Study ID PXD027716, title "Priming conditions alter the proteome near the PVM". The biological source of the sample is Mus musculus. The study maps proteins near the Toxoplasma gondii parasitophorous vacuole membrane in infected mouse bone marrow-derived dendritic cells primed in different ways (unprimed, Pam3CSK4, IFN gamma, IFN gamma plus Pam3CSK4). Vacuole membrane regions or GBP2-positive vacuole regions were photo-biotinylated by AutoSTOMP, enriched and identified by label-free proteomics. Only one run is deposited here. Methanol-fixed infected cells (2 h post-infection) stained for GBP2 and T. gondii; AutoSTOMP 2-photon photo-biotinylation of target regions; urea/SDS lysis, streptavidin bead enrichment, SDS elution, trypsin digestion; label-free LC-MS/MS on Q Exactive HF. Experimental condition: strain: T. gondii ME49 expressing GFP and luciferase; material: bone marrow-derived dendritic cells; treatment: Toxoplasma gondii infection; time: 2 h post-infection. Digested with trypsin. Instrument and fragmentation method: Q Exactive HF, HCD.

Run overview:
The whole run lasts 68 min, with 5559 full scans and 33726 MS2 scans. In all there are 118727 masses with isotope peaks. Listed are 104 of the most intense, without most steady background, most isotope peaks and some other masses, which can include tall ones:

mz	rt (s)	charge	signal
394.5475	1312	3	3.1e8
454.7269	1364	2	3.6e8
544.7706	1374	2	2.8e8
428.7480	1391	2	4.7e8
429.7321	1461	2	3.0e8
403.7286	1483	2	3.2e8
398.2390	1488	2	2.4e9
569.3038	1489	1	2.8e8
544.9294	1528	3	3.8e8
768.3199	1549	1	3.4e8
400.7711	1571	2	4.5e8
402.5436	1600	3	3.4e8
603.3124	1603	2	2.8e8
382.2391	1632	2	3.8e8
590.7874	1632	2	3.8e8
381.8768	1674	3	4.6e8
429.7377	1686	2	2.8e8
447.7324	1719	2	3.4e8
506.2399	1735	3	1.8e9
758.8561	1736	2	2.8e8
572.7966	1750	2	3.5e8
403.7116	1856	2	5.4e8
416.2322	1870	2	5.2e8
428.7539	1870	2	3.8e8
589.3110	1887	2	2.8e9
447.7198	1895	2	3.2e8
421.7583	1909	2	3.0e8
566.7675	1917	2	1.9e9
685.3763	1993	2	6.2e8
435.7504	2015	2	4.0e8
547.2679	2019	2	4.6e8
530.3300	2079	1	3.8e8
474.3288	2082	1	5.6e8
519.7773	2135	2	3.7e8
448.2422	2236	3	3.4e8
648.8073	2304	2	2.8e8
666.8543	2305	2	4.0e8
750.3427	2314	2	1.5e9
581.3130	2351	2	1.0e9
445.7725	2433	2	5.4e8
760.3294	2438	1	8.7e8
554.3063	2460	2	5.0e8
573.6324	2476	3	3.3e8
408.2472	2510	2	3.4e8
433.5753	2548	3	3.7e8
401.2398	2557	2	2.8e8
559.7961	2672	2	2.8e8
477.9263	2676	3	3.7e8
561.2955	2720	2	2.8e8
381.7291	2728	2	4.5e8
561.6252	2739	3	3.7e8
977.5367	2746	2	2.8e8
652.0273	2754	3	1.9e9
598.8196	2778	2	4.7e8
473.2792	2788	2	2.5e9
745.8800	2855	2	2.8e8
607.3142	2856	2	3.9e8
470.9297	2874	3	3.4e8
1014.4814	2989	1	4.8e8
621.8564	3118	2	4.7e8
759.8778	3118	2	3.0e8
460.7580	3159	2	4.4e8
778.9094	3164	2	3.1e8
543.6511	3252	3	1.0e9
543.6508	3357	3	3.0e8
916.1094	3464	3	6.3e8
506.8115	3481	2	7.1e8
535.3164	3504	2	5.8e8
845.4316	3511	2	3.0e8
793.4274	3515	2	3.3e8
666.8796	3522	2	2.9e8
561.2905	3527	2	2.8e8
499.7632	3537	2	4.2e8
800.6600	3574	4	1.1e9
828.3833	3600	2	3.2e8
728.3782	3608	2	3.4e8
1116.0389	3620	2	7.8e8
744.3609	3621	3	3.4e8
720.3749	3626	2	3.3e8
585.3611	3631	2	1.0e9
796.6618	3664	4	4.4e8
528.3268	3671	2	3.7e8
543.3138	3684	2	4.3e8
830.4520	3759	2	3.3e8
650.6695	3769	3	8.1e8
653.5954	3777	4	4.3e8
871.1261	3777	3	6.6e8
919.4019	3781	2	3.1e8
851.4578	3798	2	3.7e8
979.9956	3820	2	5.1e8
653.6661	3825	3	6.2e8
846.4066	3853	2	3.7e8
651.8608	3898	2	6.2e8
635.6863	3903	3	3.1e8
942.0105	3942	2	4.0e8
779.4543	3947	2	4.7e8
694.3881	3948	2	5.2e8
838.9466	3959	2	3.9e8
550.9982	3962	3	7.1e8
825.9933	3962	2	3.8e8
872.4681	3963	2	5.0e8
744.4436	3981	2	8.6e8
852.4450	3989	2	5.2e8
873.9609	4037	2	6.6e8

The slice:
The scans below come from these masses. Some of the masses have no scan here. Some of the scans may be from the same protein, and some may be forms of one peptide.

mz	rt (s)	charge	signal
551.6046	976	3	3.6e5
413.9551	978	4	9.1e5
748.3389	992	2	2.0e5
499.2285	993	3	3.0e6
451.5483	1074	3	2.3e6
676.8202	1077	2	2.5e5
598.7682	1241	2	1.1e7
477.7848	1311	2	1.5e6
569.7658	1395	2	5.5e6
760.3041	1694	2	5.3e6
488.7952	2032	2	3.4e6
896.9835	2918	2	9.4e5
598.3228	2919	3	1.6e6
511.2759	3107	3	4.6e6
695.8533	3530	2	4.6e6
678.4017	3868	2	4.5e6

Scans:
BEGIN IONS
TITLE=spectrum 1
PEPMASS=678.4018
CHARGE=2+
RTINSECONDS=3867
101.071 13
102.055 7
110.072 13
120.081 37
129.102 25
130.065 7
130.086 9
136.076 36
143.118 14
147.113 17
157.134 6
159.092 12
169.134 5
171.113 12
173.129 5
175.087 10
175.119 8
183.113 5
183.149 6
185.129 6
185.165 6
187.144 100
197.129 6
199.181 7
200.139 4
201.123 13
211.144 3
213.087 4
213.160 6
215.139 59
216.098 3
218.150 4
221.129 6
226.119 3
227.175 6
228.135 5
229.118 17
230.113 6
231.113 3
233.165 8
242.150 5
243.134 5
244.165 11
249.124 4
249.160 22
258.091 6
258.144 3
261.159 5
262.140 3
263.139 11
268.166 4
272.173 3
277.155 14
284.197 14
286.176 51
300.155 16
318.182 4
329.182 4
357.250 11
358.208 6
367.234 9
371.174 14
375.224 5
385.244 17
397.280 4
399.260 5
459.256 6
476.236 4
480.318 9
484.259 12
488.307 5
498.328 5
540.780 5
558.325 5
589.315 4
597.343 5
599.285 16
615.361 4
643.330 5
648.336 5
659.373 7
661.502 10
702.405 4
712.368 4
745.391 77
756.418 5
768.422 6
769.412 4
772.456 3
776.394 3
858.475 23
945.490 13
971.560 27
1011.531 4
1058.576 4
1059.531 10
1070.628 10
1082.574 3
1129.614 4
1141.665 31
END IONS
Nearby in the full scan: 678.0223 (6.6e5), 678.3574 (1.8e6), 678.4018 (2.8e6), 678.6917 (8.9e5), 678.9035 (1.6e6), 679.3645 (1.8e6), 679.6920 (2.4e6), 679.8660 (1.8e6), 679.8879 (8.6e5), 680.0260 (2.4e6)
Explained peaks:
y1 +K 147.113
y2 +D 262.140
y3 +L 375.224
y4 +L 488.307
y5 +C(+57.02) 648.336
y6 +P 745.391
y7 +L 858.475
y8 +L 971.560
y9 +V 1070.628
y10 +A 1141.665
b2 +TI 215.139
b3 +A 286.176
b4 +V 385.244
b5 +L 498.328
y1-H2O 129.102
y1-NH3 130.086
b2-H2O 197.129
b3-H2O 268.166
b4-H2O 367.234
b5-H2O 480.318
a2 187.144
a4 357.250
AV-CO internal 143.118
IA-CO internal 157.134
AV internal 171.113
LP-CO internal 183.149
IA internal 185.129
VL-CO internal 185.165
LL-CO internal 199.181
LP internal 211.144
VL internal 213.160
LL internal 227.175
PC(+57.02) internal 258.091
IAV internal 284.197
LPC(+57.02) internal 371.174
IAVL internal 397.280
LLPC(+57.02) internal 484.259
PC(+57.02)LLD internal 599.285
Candidates:
#1 TIAVLLPC(+57.02)LLDK (confidence 0.99)
Probable second peptide in the scan: LDALDQLLEEAK, charge 2, m/z 679.36; its peaks: y2 218.150, b2 229.118, b3 300.155, y4 476.236, y5 589.315, y6 702.405, b7 769.412, y8 945.490, b9 1011.531, y9 1058.576, y10 1129.614

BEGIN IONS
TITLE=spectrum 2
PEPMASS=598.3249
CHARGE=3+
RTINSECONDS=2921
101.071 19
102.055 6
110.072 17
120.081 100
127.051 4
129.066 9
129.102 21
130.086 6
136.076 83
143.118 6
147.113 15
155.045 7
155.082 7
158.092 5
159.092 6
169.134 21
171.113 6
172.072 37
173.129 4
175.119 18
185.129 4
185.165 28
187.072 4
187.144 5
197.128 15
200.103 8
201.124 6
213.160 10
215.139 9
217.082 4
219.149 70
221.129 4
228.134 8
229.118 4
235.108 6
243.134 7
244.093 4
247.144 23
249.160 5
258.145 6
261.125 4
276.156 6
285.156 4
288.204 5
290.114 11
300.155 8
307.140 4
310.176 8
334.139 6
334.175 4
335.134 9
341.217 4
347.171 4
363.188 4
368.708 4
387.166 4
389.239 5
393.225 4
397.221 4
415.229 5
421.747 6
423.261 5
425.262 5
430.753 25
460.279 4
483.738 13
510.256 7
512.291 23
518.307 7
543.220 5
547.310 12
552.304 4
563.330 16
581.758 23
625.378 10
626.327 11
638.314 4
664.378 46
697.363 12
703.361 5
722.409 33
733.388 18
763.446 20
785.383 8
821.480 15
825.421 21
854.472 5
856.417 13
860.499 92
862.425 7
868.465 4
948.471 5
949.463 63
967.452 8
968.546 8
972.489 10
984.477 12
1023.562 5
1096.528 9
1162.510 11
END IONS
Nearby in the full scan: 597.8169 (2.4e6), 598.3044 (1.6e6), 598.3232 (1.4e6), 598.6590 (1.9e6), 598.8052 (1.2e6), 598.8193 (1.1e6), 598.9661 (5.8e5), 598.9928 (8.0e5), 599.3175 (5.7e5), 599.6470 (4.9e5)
Explained peaks:
y1 +K 147.113
y2 +Y 310.176
y3 +L 423.261
y4 +E 552.304
y6 +GL 722.409
y7 +V 821.480
y8 +F 968.546
b4 415.229
b6^2 +PG 285.156
b7 +G 626.327
b8 +A 697.363
b9 +Q 825.421
b10 +F 972.489
y1-H2O 129.102
y1-NH3 130.086
b4-H2O 397.221
b15-H2O^2 733.388
GLE internal 300.155
AQF internal 347.171
imm Q 101.071
imm E 102.055
imm F 120.081
imm Y 136.076
Candidates:
#1 KGQTPGGAQFVGLELYK (confidence 0.99)
Probable second peptide in the scan: GNYPVTGLAFR, charge 2, m/z 597.82; its peaks: b2 172.072, y1 175.119, b3 335.134, y3 393.225, y5 563.330, y6 664.378, y7 763.446, y8 860.499, y9 1023.562

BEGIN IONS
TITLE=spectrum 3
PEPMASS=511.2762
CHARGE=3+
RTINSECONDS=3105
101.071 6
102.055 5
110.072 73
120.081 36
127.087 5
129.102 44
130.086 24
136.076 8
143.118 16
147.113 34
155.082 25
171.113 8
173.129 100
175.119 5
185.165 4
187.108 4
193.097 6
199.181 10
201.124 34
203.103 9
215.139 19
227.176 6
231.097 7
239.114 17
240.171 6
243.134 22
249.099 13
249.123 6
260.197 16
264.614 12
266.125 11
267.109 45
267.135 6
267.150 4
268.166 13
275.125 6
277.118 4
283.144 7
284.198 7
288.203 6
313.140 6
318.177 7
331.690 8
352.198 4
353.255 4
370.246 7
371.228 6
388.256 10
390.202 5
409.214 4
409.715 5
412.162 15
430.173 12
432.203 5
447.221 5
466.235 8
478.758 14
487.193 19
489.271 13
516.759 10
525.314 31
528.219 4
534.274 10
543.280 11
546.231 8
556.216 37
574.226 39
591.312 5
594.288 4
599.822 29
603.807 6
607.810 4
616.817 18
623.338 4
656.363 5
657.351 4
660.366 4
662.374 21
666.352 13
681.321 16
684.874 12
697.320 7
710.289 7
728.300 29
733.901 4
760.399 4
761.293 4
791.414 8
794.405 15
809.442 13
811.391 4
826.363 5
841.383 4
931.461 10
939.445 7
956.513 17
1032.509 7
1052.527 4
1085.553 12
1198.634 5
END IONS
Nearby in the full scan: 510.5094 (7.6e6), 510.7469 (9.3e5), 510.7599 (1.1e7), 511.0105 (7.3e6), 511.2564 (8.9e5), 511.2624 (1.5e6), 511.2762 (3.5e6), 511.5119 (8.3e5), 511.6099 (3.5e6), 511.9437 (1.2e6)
Explained peaks:
y1 +K 147.113
y3 +GN 318.177
y4 +E 447.221
y5 +F 594.288
y6 +S 681.321
y7 +L 794.405
y8 +H 931.461
y8^2 466.235
y9 +T 1032.509
y9^2 516.759
y11^2 +SL 616.817
y12^2 +V 666.352
b2 +SL 201.124
y1-H2O 129.102
y1-NH3 130.086
y11-H2O^2 607.810
y12-H2O^2 657.351
a2 173.129
LTH internal 352.198
imm E 102.055
imm H 110.072
imm F 120.081
Candidates:
#1 SLVSLTHLSFEGNK (confidence 0.99)
Probable second peptide in the scan: HEYGSPGILEFFHHQLK, charge 4, m/z 510.51; its peaks: y2 260.197, b2 267.109, y3 388.256, b3 430.173, b4 487.193, y4 525.314, b5 574.226, y5 662.374, b7 728.300, y6 809.442, b8 841.383, y7 956.513, y8 1085.553, y9 1198.634

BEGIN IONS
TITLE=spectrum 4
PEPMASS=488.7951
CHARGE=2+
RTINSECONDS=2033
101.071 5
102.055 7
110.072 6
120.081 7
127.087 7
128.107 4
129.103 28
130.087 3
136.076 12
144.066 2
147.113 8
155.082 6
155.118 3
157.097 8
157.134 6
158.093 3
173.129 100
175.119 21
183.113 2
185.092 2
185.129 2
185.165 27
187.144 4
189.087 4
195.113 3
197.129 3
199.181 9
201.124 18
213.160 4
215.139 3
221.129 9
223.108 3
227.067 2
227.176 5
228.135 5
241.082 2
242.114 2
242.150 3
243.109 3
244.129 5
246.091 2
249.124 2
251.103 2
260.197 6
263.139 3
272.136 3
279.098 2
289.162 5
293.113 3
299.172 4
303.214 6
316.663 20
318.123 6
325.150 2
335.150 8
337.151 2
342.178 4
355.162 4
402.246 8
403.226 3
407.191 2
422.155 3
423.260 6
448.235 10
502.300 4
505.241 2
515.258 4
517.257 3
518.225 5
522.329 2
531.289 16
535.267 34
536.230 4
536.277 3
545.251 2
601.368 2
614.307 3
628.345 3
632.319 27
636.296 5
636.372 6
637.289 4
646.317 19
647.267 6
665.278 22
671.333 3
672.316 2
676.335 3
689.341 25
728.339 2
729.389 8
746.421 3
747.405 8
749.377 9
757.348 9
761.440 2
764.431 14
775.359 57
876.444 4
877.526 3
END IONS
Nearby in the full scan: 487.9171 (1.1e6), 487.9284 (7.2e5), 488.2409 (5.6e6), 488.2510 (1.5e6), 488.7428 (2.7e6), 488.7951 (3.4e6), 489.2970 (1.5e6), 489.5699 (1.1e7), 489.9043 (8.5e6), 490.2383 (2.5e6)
Explained peaks:
y1 +K 147.113
y2 +L 260.197
y3 +Y 423.260
y4 +V 522.329
y5 +N 636.372
y6 +Q 764.431
b2 +VI 213.160
y1-H2O 129.103
y1-NH3 130.087
y6-NH3 747.405
a2 185.165
imm Q 101.071
imm Y 136.076
Candidates:
#1 VIQNVYLK (confidence 0.90)
Probable second peptide in the scan: KDYEEIGPSIC(+57.02)R, charge 3, m/z 489.57; its peaks: y1 175.119, b2 244.129, y2 335.150, b3 407.191, y3 448.235, y4 535.267, y5 632.319, b5 665.278, y6 689.341

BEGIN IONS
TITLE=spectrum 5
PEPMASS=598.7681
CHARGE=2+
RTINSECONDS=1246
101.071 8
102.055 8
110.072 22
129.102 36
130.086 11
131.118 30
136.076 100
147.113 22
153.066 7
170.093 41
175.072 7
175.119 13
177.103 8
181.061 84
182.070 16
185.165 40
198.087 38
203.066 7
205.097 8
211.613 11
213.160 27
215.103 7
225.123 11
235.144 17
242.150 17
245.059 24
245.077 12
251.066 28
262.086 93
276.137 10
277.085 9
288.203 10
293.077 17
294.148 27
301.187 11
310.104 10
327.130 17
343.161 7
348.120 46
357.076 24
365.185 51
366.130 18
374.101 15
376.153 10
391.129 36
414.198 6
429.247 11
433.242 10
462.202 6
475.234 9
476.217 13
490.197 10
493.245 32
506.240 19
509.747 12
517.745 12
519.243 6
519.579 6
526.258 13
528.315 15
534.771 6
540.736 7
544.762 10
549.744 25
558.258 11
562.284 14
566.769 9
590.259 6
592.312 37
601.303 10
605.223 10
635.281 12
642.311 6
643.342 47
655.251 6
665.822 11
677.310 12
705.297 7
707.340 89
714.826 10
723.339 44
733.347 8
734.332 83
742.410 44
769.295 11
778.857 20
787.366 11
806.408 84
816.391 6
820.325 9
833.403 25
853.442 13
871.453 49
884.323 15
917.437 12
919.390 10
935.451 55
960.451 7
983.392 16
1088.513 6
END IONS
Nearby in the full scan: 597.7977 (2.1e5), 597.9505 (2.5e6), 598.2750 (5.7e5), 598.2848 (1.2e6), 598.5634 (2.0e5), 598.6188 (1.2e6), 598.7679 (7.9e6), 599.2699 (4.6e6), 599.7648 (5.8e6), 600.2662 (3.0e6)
Explained peaks:
y1 +K 147.113
y2 +M(+15.99) 294.148
y3 +A 365.185
y4 +Q 493.245
y5 +V 592.312
y6 +D 707.340
y7 +V 806.408
y8 +E 935.451
b2 +NM(+15.99) 262.086
b3 +E 391.129
b4 +V 490.197
b5 +D 605.223
y1-H2O 129.102
y1-NH3 130.086
y2-H2O 276.137
y3-CH4SO 301.187
y4-CH4SO 429.247
y4-H2O 475.234
y4-NH3 476.217
y5-CH4SO 528.315
y6-CH4SO 643.342
y7-CH4SO 742.410
y8-CH4SO 871.453
y8-H2O 917.437
b2-CH4SO 198.087
b2-NH3 245.059
b3-CH4SO 327.130
b3-NH3 374.101
a4 462.202
precursor-CH4SO^2 566.769
precursor-NH3^2 590.259
DVQ internal 343.161
M(+15.99)EV internal 376.153
DVQA internal 414.198
imm Q 101.071
imm E 102.055
Candidates:
#1 NM(+15.99)EVDVQAM(+15.99)K (confidence 0.99)

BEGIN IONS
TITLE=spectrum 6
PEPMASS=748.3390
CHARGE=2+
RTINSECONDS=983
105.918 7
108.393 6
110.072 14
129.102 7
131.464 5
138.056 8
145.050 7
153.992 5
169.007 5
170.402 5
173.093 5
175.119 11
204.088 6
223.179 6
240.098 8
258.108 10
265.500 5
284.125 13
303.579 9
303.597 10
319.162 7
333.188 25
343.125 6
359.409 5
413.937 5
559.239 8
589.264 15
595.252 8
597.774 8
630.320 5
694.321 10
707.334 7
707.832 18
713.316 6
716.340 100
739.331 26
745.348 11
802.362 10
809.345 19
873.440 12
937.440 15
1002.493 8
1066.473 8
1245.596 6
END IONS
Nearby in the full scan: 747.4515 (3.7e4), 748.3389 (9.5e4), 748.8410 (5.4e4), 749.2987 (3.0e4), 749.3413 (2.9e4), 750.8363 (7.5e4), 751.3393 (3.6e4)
Explained peaks:
y1 +R 175.119
y3 +SA 333.188
y5 +M(+15.99)D 595.252
y6 +V 694.321
y7 +D 809.345
y8 +K 937.440
y9 +E 1066.473
y10^2 +Q 597.774
b2 +AT 173.093
b5 +EQE 559.239
b7 +KD 802.362
y6-CH4SO 630.320
y7-CH4SO 745.348
y8-CH4SO 873.440
y9-CH4SO 1002.493
y10-NH3^2 589.264
b3-H2O 284.125
precursor-CH4SO^2 716.340
precursor-H2O^2 739.331
Candidates:
#1 ATEQEKDVM(+15.99)DSAR (confidence 0.99)

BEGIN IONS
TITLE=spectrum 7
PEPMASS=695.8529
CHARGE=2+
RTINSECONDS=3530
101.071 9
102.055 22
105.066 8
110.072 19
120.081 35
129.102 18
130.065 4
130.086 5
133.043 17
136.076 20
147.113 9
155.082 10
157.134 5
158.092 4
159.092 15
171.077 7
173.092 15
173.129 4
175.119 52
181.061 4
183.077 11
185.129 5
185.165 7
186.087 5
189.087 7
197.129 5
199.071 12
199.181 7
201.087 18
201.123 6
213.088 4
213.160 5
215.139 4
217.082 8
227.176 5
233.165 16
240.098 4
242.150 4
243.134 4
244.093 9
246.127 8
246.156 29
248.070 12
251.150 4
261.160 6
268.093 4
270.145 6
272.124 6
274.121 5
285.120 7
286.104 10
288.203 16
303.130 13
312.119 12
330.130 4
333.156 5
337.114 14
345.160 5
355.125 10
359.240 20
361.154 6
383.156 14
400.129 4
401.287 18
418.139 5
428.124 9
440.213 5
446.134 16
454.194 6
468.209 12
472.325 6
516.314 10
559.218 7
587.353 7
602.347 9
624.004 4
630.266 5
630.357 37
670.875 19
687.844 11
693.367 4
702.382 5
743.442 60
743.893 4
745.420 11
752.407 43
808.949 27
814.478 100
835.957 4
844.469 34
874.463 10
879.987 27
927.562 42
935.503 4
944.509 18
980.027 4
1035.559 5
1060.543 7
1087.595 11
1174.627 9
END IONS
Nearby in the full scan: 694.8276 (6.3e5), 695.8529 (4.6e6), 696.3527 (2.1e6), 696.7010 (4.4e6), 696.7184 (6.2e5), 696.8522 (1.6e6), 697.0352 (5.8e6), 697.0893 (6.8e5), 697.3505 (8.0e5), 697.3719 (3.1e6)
Explained peaks:
y1 +R 175.119
y2 +L 288.203
y3 +L 401.287
y4 +D 516.314
y5 +N 630.357
y6 +L 743.442
y7 +A 814.478
y8 +L 927.562
y9 +C(+57.02) 1087.595
y10 +S 1174.627
b2 +ES 217.082
y1-NH3 158.092
b2-H2O 199.071
b3-H2O 286.104
b4-H2O 446.134
b5-H2O 559.218
a1 102.055
a2 189.087
C(+57.02)LA internal 345.160
SC(+57.02)L internal 361.154
imm C(cam) 133.043
Candidates:
#1 ESSC(+57.02)LALNDLLR (confidence 0.99)
Probable second peptide in the scan: QGFWESQLELR, charge 2, m/z 696.85; its peaks: b2 186.087, b3 333.156, y6 745.420, y7 874.463, y8 1060.543

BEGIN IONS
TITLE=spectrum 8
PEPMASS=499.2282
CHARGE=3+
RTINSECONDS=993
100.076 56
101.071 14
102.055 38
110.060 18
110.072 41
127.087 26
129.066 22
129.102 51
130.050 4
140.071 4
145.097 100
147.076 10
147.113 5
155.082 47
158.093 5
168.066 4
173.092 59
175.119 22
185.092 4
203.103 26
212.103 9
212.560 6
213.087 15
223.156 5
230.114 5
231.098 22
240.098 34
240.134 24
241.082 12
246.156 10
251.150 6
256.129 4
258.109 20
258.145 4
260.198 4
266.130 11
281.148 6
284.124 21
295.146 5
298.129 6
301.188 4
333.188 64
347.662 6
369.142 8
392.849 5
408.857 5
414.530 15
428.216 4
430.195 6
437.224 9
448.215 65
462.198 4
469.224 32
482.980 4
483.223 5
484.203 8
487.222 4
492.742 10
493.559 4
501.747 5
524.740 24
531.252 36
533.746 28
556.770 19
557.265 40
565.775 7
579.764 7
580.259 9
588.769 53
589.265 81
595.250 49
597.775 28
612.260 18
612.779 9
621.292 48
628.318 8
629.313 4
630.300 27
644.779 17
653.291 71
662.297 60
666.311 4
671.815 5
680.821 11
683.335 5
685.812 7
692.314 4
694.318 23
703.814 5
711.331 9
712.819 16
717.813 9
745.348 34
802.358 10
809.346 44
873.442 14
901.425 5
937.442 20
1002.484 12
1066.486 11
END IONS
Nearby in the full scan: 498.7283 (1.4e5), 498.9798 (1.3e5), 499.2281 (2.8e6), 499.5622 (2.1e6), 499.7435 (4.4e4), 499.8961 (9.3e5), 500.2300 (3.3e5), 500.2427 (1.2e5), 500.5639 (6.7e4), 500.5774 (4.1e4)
The same neutral mass as scan 6, at another charge and at about the same time. Shared peaks include that scan's y1, y3, y5, y6, y7, y8, y9 and y10^2.
Explained peaks:
y1 +R 175.119
y2 +A 246.156
y3 +S 333.188
y4 +D 448.215
y5 +M(+15.99) 595.250
y5^2 298.129
y6 +V 694.318
y6^2 347.662
y7 +D 809.346
y8 +K 937.442
y8^2 469.224
y9 +E 1066.486
y9^2 533.746
y10^2 +Q 597.775
y11^2 +E 662.297
y12^2 +T 712.819
b2 +AT 173.092
b4 +EQ 430.195
b7 +EKD 802.358
b8 +V 901.425
y1-NH3 158.093
y5-CH4SO 531.252
y5-CH4SO^2 266.130
y7-CH4SO 745.348
y8-CH4SO 873.442
y8-CH4SO^2 437.224
y9-CH4SO 1002.484
y9-CH4SO^2 501.747
y10-CH4SO^2 565.775
y10-H2O^2 588.769
y10-NH3^2 589.265
y11-CH4SO^2 630.300
y11-H2O^2 653.291
y12-CH4SO^2 680.821
y12-H2O^2 703.814
b2-H2O 155.082
b3-H2O 284.124
a2 145.097
TE-CO internal 203.103
TE-H2O internal 213.087
EQ-CO internal 230.114
TE internal 231.098
EQ-H2O internal 240.098
EK-H2O internal 240.134
EQ internal 258.109
EK internal 258.145
imm Q 101.071
imm E 102.055
Candidates:
#1 ATEQEKDVM(+15.99)DSAR (confidence 0.99)

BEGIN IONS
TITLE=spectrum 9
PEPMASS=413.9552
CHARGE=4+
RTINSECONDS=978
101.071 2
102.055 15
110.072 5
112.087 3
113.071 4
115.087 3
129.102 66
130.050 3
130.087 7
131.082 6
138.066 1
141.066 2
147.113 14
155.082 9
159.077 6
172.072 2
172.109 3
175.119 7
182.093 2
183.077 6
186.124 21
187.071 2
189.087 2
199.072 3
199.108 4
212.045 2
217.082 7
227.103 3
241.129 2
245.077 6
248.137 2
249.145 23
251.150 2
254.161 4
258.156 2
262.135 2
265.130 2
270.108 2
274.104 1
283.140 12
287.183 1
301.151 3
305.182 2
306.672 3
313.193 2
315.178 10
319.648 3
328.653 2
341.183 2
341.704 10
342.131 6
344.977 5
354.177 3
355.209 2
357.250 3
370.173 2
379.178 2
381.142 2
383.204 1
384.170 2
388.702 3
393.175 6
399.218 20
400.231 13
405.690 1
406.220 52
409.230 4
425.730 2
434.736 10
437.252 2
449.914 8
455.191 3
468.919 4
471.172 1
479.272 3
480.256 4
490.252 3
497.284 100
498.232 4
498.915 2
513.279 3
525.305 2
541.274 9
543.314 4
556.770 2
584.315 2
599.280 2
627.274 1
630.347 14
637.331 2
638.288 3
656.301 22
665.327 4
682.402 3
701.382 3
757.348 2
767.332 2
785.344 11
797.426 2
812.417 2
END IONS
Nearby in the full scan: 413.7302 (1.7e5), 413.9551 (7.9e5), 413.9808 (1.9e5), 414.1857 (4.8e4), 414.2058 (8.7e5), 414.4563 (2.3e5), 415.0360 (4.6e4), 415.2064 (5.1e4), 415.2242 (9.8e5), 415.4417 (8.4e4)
Explained peaks:
y1 +R 175.119
y3 +PQ 400.231
y4 +P 497.284
y4^2 249.145
y5^2 +K 313.193
y6 +G 682.402
y6^2 341.704
y7 +D 797.426
y7^2 399.218
y8^2 +A 434.736
y10^2 +DE 556.770
y13^3 +RPE 498.915
b2 +GT 159.077
b3 +R 315.178
b5 +PE 541.274
b6 +D 656.301
b6^2 328.653
b7 +E 785.344
b7^2 393.175
y3-NH3 383.204
y4-H2O 479.272
y4-NH3 480.256
y8-H2O^2 425.730
y9-H2O^2 490.252
b2-H2O 141.066
b5-H2O^2 262.135
b6-H2O 638.288
b6-H2O^2 319.648
b7-H2O 767.332
b7-H2O^2 384.170
a2 131.082
a3 287.183
a5 513.279
a7 757.348
GK internal 186.124
AD internal 187.071
PE-CO internal 199.108
ED-CO internal 217.082
PE internal 227.103
ED internal 245.077
RP internal 254.161
TR internal 258.156
DGK internal 301.151
PED internal 342.131
TRP internal 355.209
PEDE internal 471.172
RPED internal 498.232
imm Q 101.071
imm E 102.055
imm R-NH3 112.087
Candidates:
#1 GTRPEDEADGKPPQR (confidence 0.99)

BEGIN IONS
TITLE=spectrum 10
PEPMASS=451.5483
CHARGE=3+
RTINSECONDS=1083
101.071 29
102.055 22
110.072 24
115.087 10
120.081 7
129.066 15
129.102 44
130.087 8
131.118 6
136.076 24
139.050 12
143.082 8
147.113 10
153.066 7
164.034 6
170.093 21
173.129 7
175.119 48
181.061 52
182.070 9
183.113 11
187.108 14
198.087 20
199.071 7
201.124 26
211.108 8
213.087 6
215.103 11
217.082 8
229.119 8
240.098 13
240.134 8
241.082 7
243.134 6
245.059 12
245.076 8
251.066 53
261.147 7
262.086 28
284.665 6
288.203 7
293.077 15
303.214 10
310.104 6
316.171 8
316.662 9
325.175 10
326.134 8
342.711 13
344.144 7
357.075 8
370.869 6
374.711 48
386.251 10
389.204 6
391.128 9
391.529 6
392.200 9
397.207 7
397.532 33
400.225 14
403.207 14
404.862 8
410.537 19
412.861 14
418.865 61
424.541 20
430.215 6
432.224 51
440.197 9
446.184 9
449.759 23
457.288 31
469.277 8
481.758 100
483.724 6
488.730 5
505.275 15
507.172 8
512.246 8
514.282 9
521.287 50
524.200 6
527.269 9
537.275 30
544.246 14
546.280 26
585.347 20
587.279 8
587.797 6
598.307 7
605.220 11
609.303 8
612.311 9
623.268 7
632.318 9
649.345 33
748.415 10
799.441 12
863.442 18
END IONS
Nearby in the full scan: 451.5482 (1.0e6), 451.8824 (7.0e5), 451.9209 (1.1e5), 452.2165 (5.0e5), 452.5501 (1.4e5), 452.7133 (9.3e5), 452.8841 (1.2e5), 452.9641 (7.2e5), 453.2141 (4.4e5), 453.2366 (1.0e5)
Relative to scan 5, this peptide measures about 156.10 Da heavier. Shared peaks include scan 5's b2, b3 and b5. Moved by the same mass: that scan's y1 to 303.214 (y2 here), y3 to 521.287 (y4 here), y4 to 649.345 (y5 here), y5 to 748.415 (y6 here), y6 to 863.442 (y7 here).
Explained peaks:
y1 +R 175.119
y2 +K 303.214
y4 +AM(+15.99) 521.287
y4^2 261.147
y5 +Q 649.345
y5^2 325.175
y6 +V 748.415
y6^2 374.711
y7 +D 863.442
y7^2 432.224
y8^2 +V 481.758
y9^2 +E 546.280
b2 +NM(+15.99) 262.086
b3 +E 391.128
b5 +VD 605.220
y3-CH4SO 386.251
y4-CH4SO 457.288
y5-CH4SO 585.347
y5-NH3 632.318
y5-NH3^2 316.662
y6-CH4SO^2 342.711
y7-CH4SO 799.441
y7-CH4SO^2 400.225
y8-CH4SO^2 449.759
y9-CH4SO^2 514.282
y9-H2O^2 537.275
b2-CH4SO 198.087
b2-NH3 245.059
precursor-CH4SO^3 430.215
EVD-H2O internal 326.134
EVD internal 344.144
imm Q 101.071
imm E 102.055
Candidates:
#1 NM(+15.99)EVDVQAM(+15.99)KR (confidence 0.99)

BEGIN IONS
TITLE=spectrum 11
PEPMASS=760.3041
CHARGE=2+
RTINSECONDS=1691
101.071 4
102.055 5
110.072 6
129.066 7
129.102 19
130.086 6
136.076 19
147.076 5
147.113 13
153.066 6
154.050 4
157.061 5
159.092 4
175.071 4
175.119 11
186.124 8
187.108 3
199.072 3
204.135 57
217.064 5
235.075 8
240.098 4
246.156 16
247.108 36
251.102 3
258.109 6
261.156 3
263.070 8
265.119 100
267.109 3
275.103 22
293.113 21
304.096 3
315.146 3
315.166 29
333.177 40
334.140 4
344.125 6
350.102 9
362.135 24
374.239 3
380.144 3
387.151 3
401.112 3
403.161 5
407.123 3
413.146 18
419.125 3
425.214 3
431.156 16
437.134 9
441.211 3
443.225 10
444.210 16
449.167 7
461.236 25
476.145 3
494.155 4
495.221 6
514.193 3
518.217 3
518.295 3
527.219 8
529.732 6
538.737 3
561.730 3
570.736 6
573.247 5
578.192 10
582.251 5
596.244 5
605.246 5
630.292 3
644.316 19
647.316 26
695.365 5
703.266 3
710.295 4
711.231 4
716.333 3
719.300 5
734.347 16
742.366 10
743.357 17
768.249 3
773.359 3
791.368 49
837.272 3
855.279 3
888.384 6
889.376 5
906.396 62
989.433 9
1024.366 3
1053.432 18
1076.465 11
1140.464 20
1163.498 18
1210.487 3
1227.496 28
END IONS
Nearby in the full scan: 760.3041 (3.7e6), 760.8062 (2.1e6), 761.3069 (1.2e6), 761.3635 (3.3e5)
Explained peaks:
y1 +K 147.113
y2 +G 204.135
y3 +E 333.177
y4 +Q 461.236
y5 +W 647.316
y6 +S 734.347
y7 +G 791.368
y8 +D 906.396
y9 +M(+15.99) 1053.432
y9^2 527.219
y10 +S 1140.464
y10^2 570.736
y11 +S 1227.496
b2 +EY 293.113
b3 +S 380.144
y1-H2O 129.102
y1-NH3 130.086
y2-H2O 186.124
y2-NH3 187.108
y3-H2O 315.166
y4-H2O 443.225
y4-NH3 444.210
y5-NH3 630.292
y6-H2O 716.333
y7-H2O 773.359
y8-H2O 888.384
y8-NH3 889.376
y9-CH4SO 989.433
y9-CH4SO^2 495.221
y9-H2O^2 518.217
y10-CH4SO 1076.465
y10-CH4SO^2 538.737
y10-H2O^2 561.730
y11-CH4SO 1163.498
y11-H2O^2 605.246
b2-H2O 275.103
b3-H2O 362.135
b4-H2O 449.167
b6-H2O 711.231
b7-H2O 768.249
b8-H2O 855.279
a1 102.055
a2 265.119
SS-CO internal 147.076
SS-H2O internal 157.061
SS internal 175.071
SM(+15.99)-H2O internal 217.064
SM(+15.99) internal 235.075
QE-H2O internal 240.098
YS internal 251.102
QE internal 258.109
M(+15.99)D internal 263.070
WQ internal 315.146
SM(+15.99)D internal 350.102
SM(+15.99)DG internal 407.123
SSM(+15.99)D internal 437.134
imm Q 101.071
imm Y 136.076
imm W 159.092
Candidates:
#1 EYSSM(+15.99)DGSWQEGK (confidence 0.99)

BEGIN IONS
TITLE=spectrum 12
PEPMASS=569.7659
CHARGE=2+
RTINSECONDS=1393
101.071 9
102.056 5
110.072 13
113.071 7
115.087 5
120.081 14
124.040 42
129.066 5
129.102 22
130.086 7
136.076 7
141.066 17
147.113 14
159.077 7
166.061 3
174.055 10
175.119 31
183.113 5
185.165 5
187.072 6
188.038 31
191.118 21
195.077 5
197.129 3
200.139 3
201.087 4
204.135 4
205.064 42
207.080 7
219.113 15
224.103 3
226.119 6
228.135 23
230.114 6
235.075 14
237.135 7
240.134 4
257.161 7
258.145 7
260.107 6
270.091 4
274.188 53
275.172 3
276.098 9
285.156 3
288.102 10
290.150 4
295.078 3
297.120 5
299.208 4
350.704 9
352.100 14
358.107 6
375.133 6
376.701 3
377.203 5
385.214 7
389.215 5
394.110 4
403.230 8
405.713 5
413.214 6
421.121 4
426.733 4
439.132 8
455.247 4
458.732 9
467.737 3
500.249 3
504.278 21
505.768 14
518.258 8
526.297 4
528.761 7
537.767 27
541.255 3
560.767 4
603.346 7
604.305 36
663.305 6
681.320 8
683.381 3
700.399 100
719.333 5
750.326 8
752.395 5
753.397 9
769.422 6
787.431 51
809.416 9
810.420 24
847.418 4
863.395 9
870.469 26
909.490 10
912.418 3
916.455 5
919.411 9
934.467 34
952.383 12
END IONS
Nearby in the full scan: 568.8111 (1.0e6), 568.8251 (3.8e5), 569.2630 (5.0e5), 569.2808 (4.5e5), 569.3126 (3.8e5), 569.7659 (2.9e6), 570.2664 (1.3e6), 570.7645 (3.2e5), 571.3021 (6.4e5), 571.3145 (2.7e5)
Explained peaks:
y1 +R 175.119
y2 +V 274.188
y3 +E 403.230
y4 +T 504.278
y5 +V 603.346
y6 +P 700.399
y6^2 350.704
y7 +S 787.431
y8 +M(+15.99) 934.467
y8^2 467.737
y9^2 +M(+15.99) 541.255
b2 +GM(+15.99) 205.064
b3 +M(+15.99) 352.100
b4 +S 439.132
y2-NH3 257.161
y7-H2O 769.422
y8-CH4SO 870.469
y8-H2O 916.455
y8-H2O^2 458.732
b2-CH4SO 141.066
b3-CH4SO 288.102
b4-CH4SO 375.133
b4-H2O 421.121
precursor-CH4SO^2 537.767
imm E 102.056
Candidates:
#1 GM(+15.99)M(+15.99)SPVTEVR (confidence 0.99)
Probable second peptide in the scan: AGVVGPELHEK, charge 2, m/z 568.31; its peaks: b2 129.066, y1 147.113, b3 228.135, y3 413.214, y4 526.297, y6 752.395, y7 809.416

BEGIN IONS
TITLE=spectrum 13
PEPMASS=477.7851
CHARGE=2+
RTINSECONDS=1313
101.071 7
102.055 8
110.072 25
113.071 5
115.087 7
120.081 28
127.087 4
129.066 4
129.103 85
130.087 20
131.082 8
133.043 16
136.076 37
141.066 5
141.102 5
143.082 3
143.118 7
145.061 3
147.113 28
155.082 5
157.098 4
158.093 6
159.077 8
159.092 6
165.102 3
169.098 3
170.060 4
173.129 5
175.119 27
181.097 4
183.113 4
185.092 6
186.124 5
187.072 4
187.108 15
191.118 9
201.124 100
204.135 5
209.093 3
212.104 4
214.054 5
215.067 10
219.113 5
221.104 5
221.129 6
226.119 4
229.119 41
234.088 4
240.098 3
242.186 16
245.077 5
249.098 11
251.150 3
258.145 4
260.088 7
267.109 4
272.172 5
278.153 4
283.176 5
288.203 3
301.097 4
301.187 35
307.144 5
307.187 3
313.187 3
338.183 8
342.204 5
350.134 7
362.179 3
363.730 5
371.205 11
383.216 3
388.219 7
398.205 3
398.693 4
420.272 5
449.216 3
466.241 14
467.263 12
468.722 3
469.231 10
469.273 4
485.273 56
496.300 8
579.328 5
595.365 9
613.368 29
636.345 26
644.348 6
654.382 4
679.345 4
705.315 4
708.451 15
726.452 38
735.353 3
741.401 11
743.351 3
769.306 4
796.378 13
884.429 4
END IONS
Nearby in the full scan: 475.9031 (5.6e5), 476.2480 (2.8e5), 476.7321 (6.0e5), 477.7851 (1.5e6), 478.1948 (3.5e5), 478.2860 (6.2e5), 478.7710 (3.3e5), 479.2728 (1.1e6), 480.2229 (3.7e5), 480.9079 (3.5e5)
Explained peaks:
y1 +K 147.113
y2 +G 204.135
y3 +P 301.187
y4 +S 388.219
y5 +P 485.273
y6 +K 613.368
y6^2 307.187
y7 +L 726.452
y7^2 363.730
y8^2 +I 420.272
b2 +DI 229.119
b3 +L 342.204
b6 +KPS 654.382
y1-H2O 129.103
y1-NH3 130.087
y2-H2O 186.124
y2-NH3 187.108
y3-H2O 283.176
y5-H2O 467.263
a2 201.124
precursor-NH3^2 469.273
PG-CO internal 127.087
PG internal 155.082
PS-CO internal 157.098
PS internal 185.092
LK internal 242.186
KPS internal 313.187
Candidates:
#1 DILKPSPGK (confidence 0.99)

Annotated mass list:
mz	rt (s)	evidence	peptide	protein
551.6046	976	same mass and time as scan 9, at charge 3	GTRPEDEADGKPPQR	Slc6a6
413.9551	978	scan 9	GTRPEDEADGKPPQR	Slc6a6
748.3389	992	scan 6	ATEQEKDVM(+15.99)DSAR	Ecpas
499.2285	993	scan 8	ATEQEKDVM(+15.99)DSAR	Ecpas
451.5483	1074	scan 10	NM(+15.99)EVDVQAM(+15.99)KR	Sgpl1
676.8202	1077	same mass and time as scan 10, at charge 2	NM(+15.99)EVDVQAM(+15.99)KR	Sgpl1
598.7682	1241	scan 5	NM(+15.99)EVDVQAM(+15.99)K	Sgpl1
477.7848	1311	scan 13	DILKPSPGK	Slc6a6
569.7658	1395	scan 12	GM(+15.99)M(+15.99)SPVTEVR	Ecpas
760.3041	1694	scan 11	EYSSM(+15.99)DGSWQEGK	Sgpl1
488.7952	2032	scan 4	VIQNVYLK	Tlr13
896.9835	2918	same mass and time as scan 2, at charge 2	KGQTPGGAQFVGLELYK	Cul1
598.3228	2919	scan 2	KGQTPGGAQFVGLELYK	Cul1
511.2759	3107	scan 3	SLVSLTHLSFEGNK	Tlr13
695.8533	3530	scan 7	ESSC(+57.02)LALNDLLR	Ecpas
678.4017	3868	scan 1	TIAVLLPC(+57.02)LLDK	Ecpas

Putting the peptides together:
- Scans 1, 6, 7, 8 and 12: 4 peptides of Proteasome adapter and scaffold protein ECM29 (Ecpas, Q6PDI5). These scans cover residues 1175-1186, 1245-1266 and 1314-1326 of its 1840 residues.
- Scans 3 and 4: 2 peptides of Toll-like receptor 13 (Tlr13, Q6R5N8). These scans cover residues 245-258 and 284-291 of its 991 residues.
- Scans 5, 10 and 11: 3 peptides of Sphingosine-1-phosphate lyase 1 (Sgpl1, Q8R0X7). These scans cover residues 132-144 and 264-274 of its 568 residues.
- Scans 9 and 13: 2 peptides of Sodium- and chloride-dependent taurine transporter (Slc6a6, O35316). These scans cover residues 16-24 and 27-41 of its 621 residues.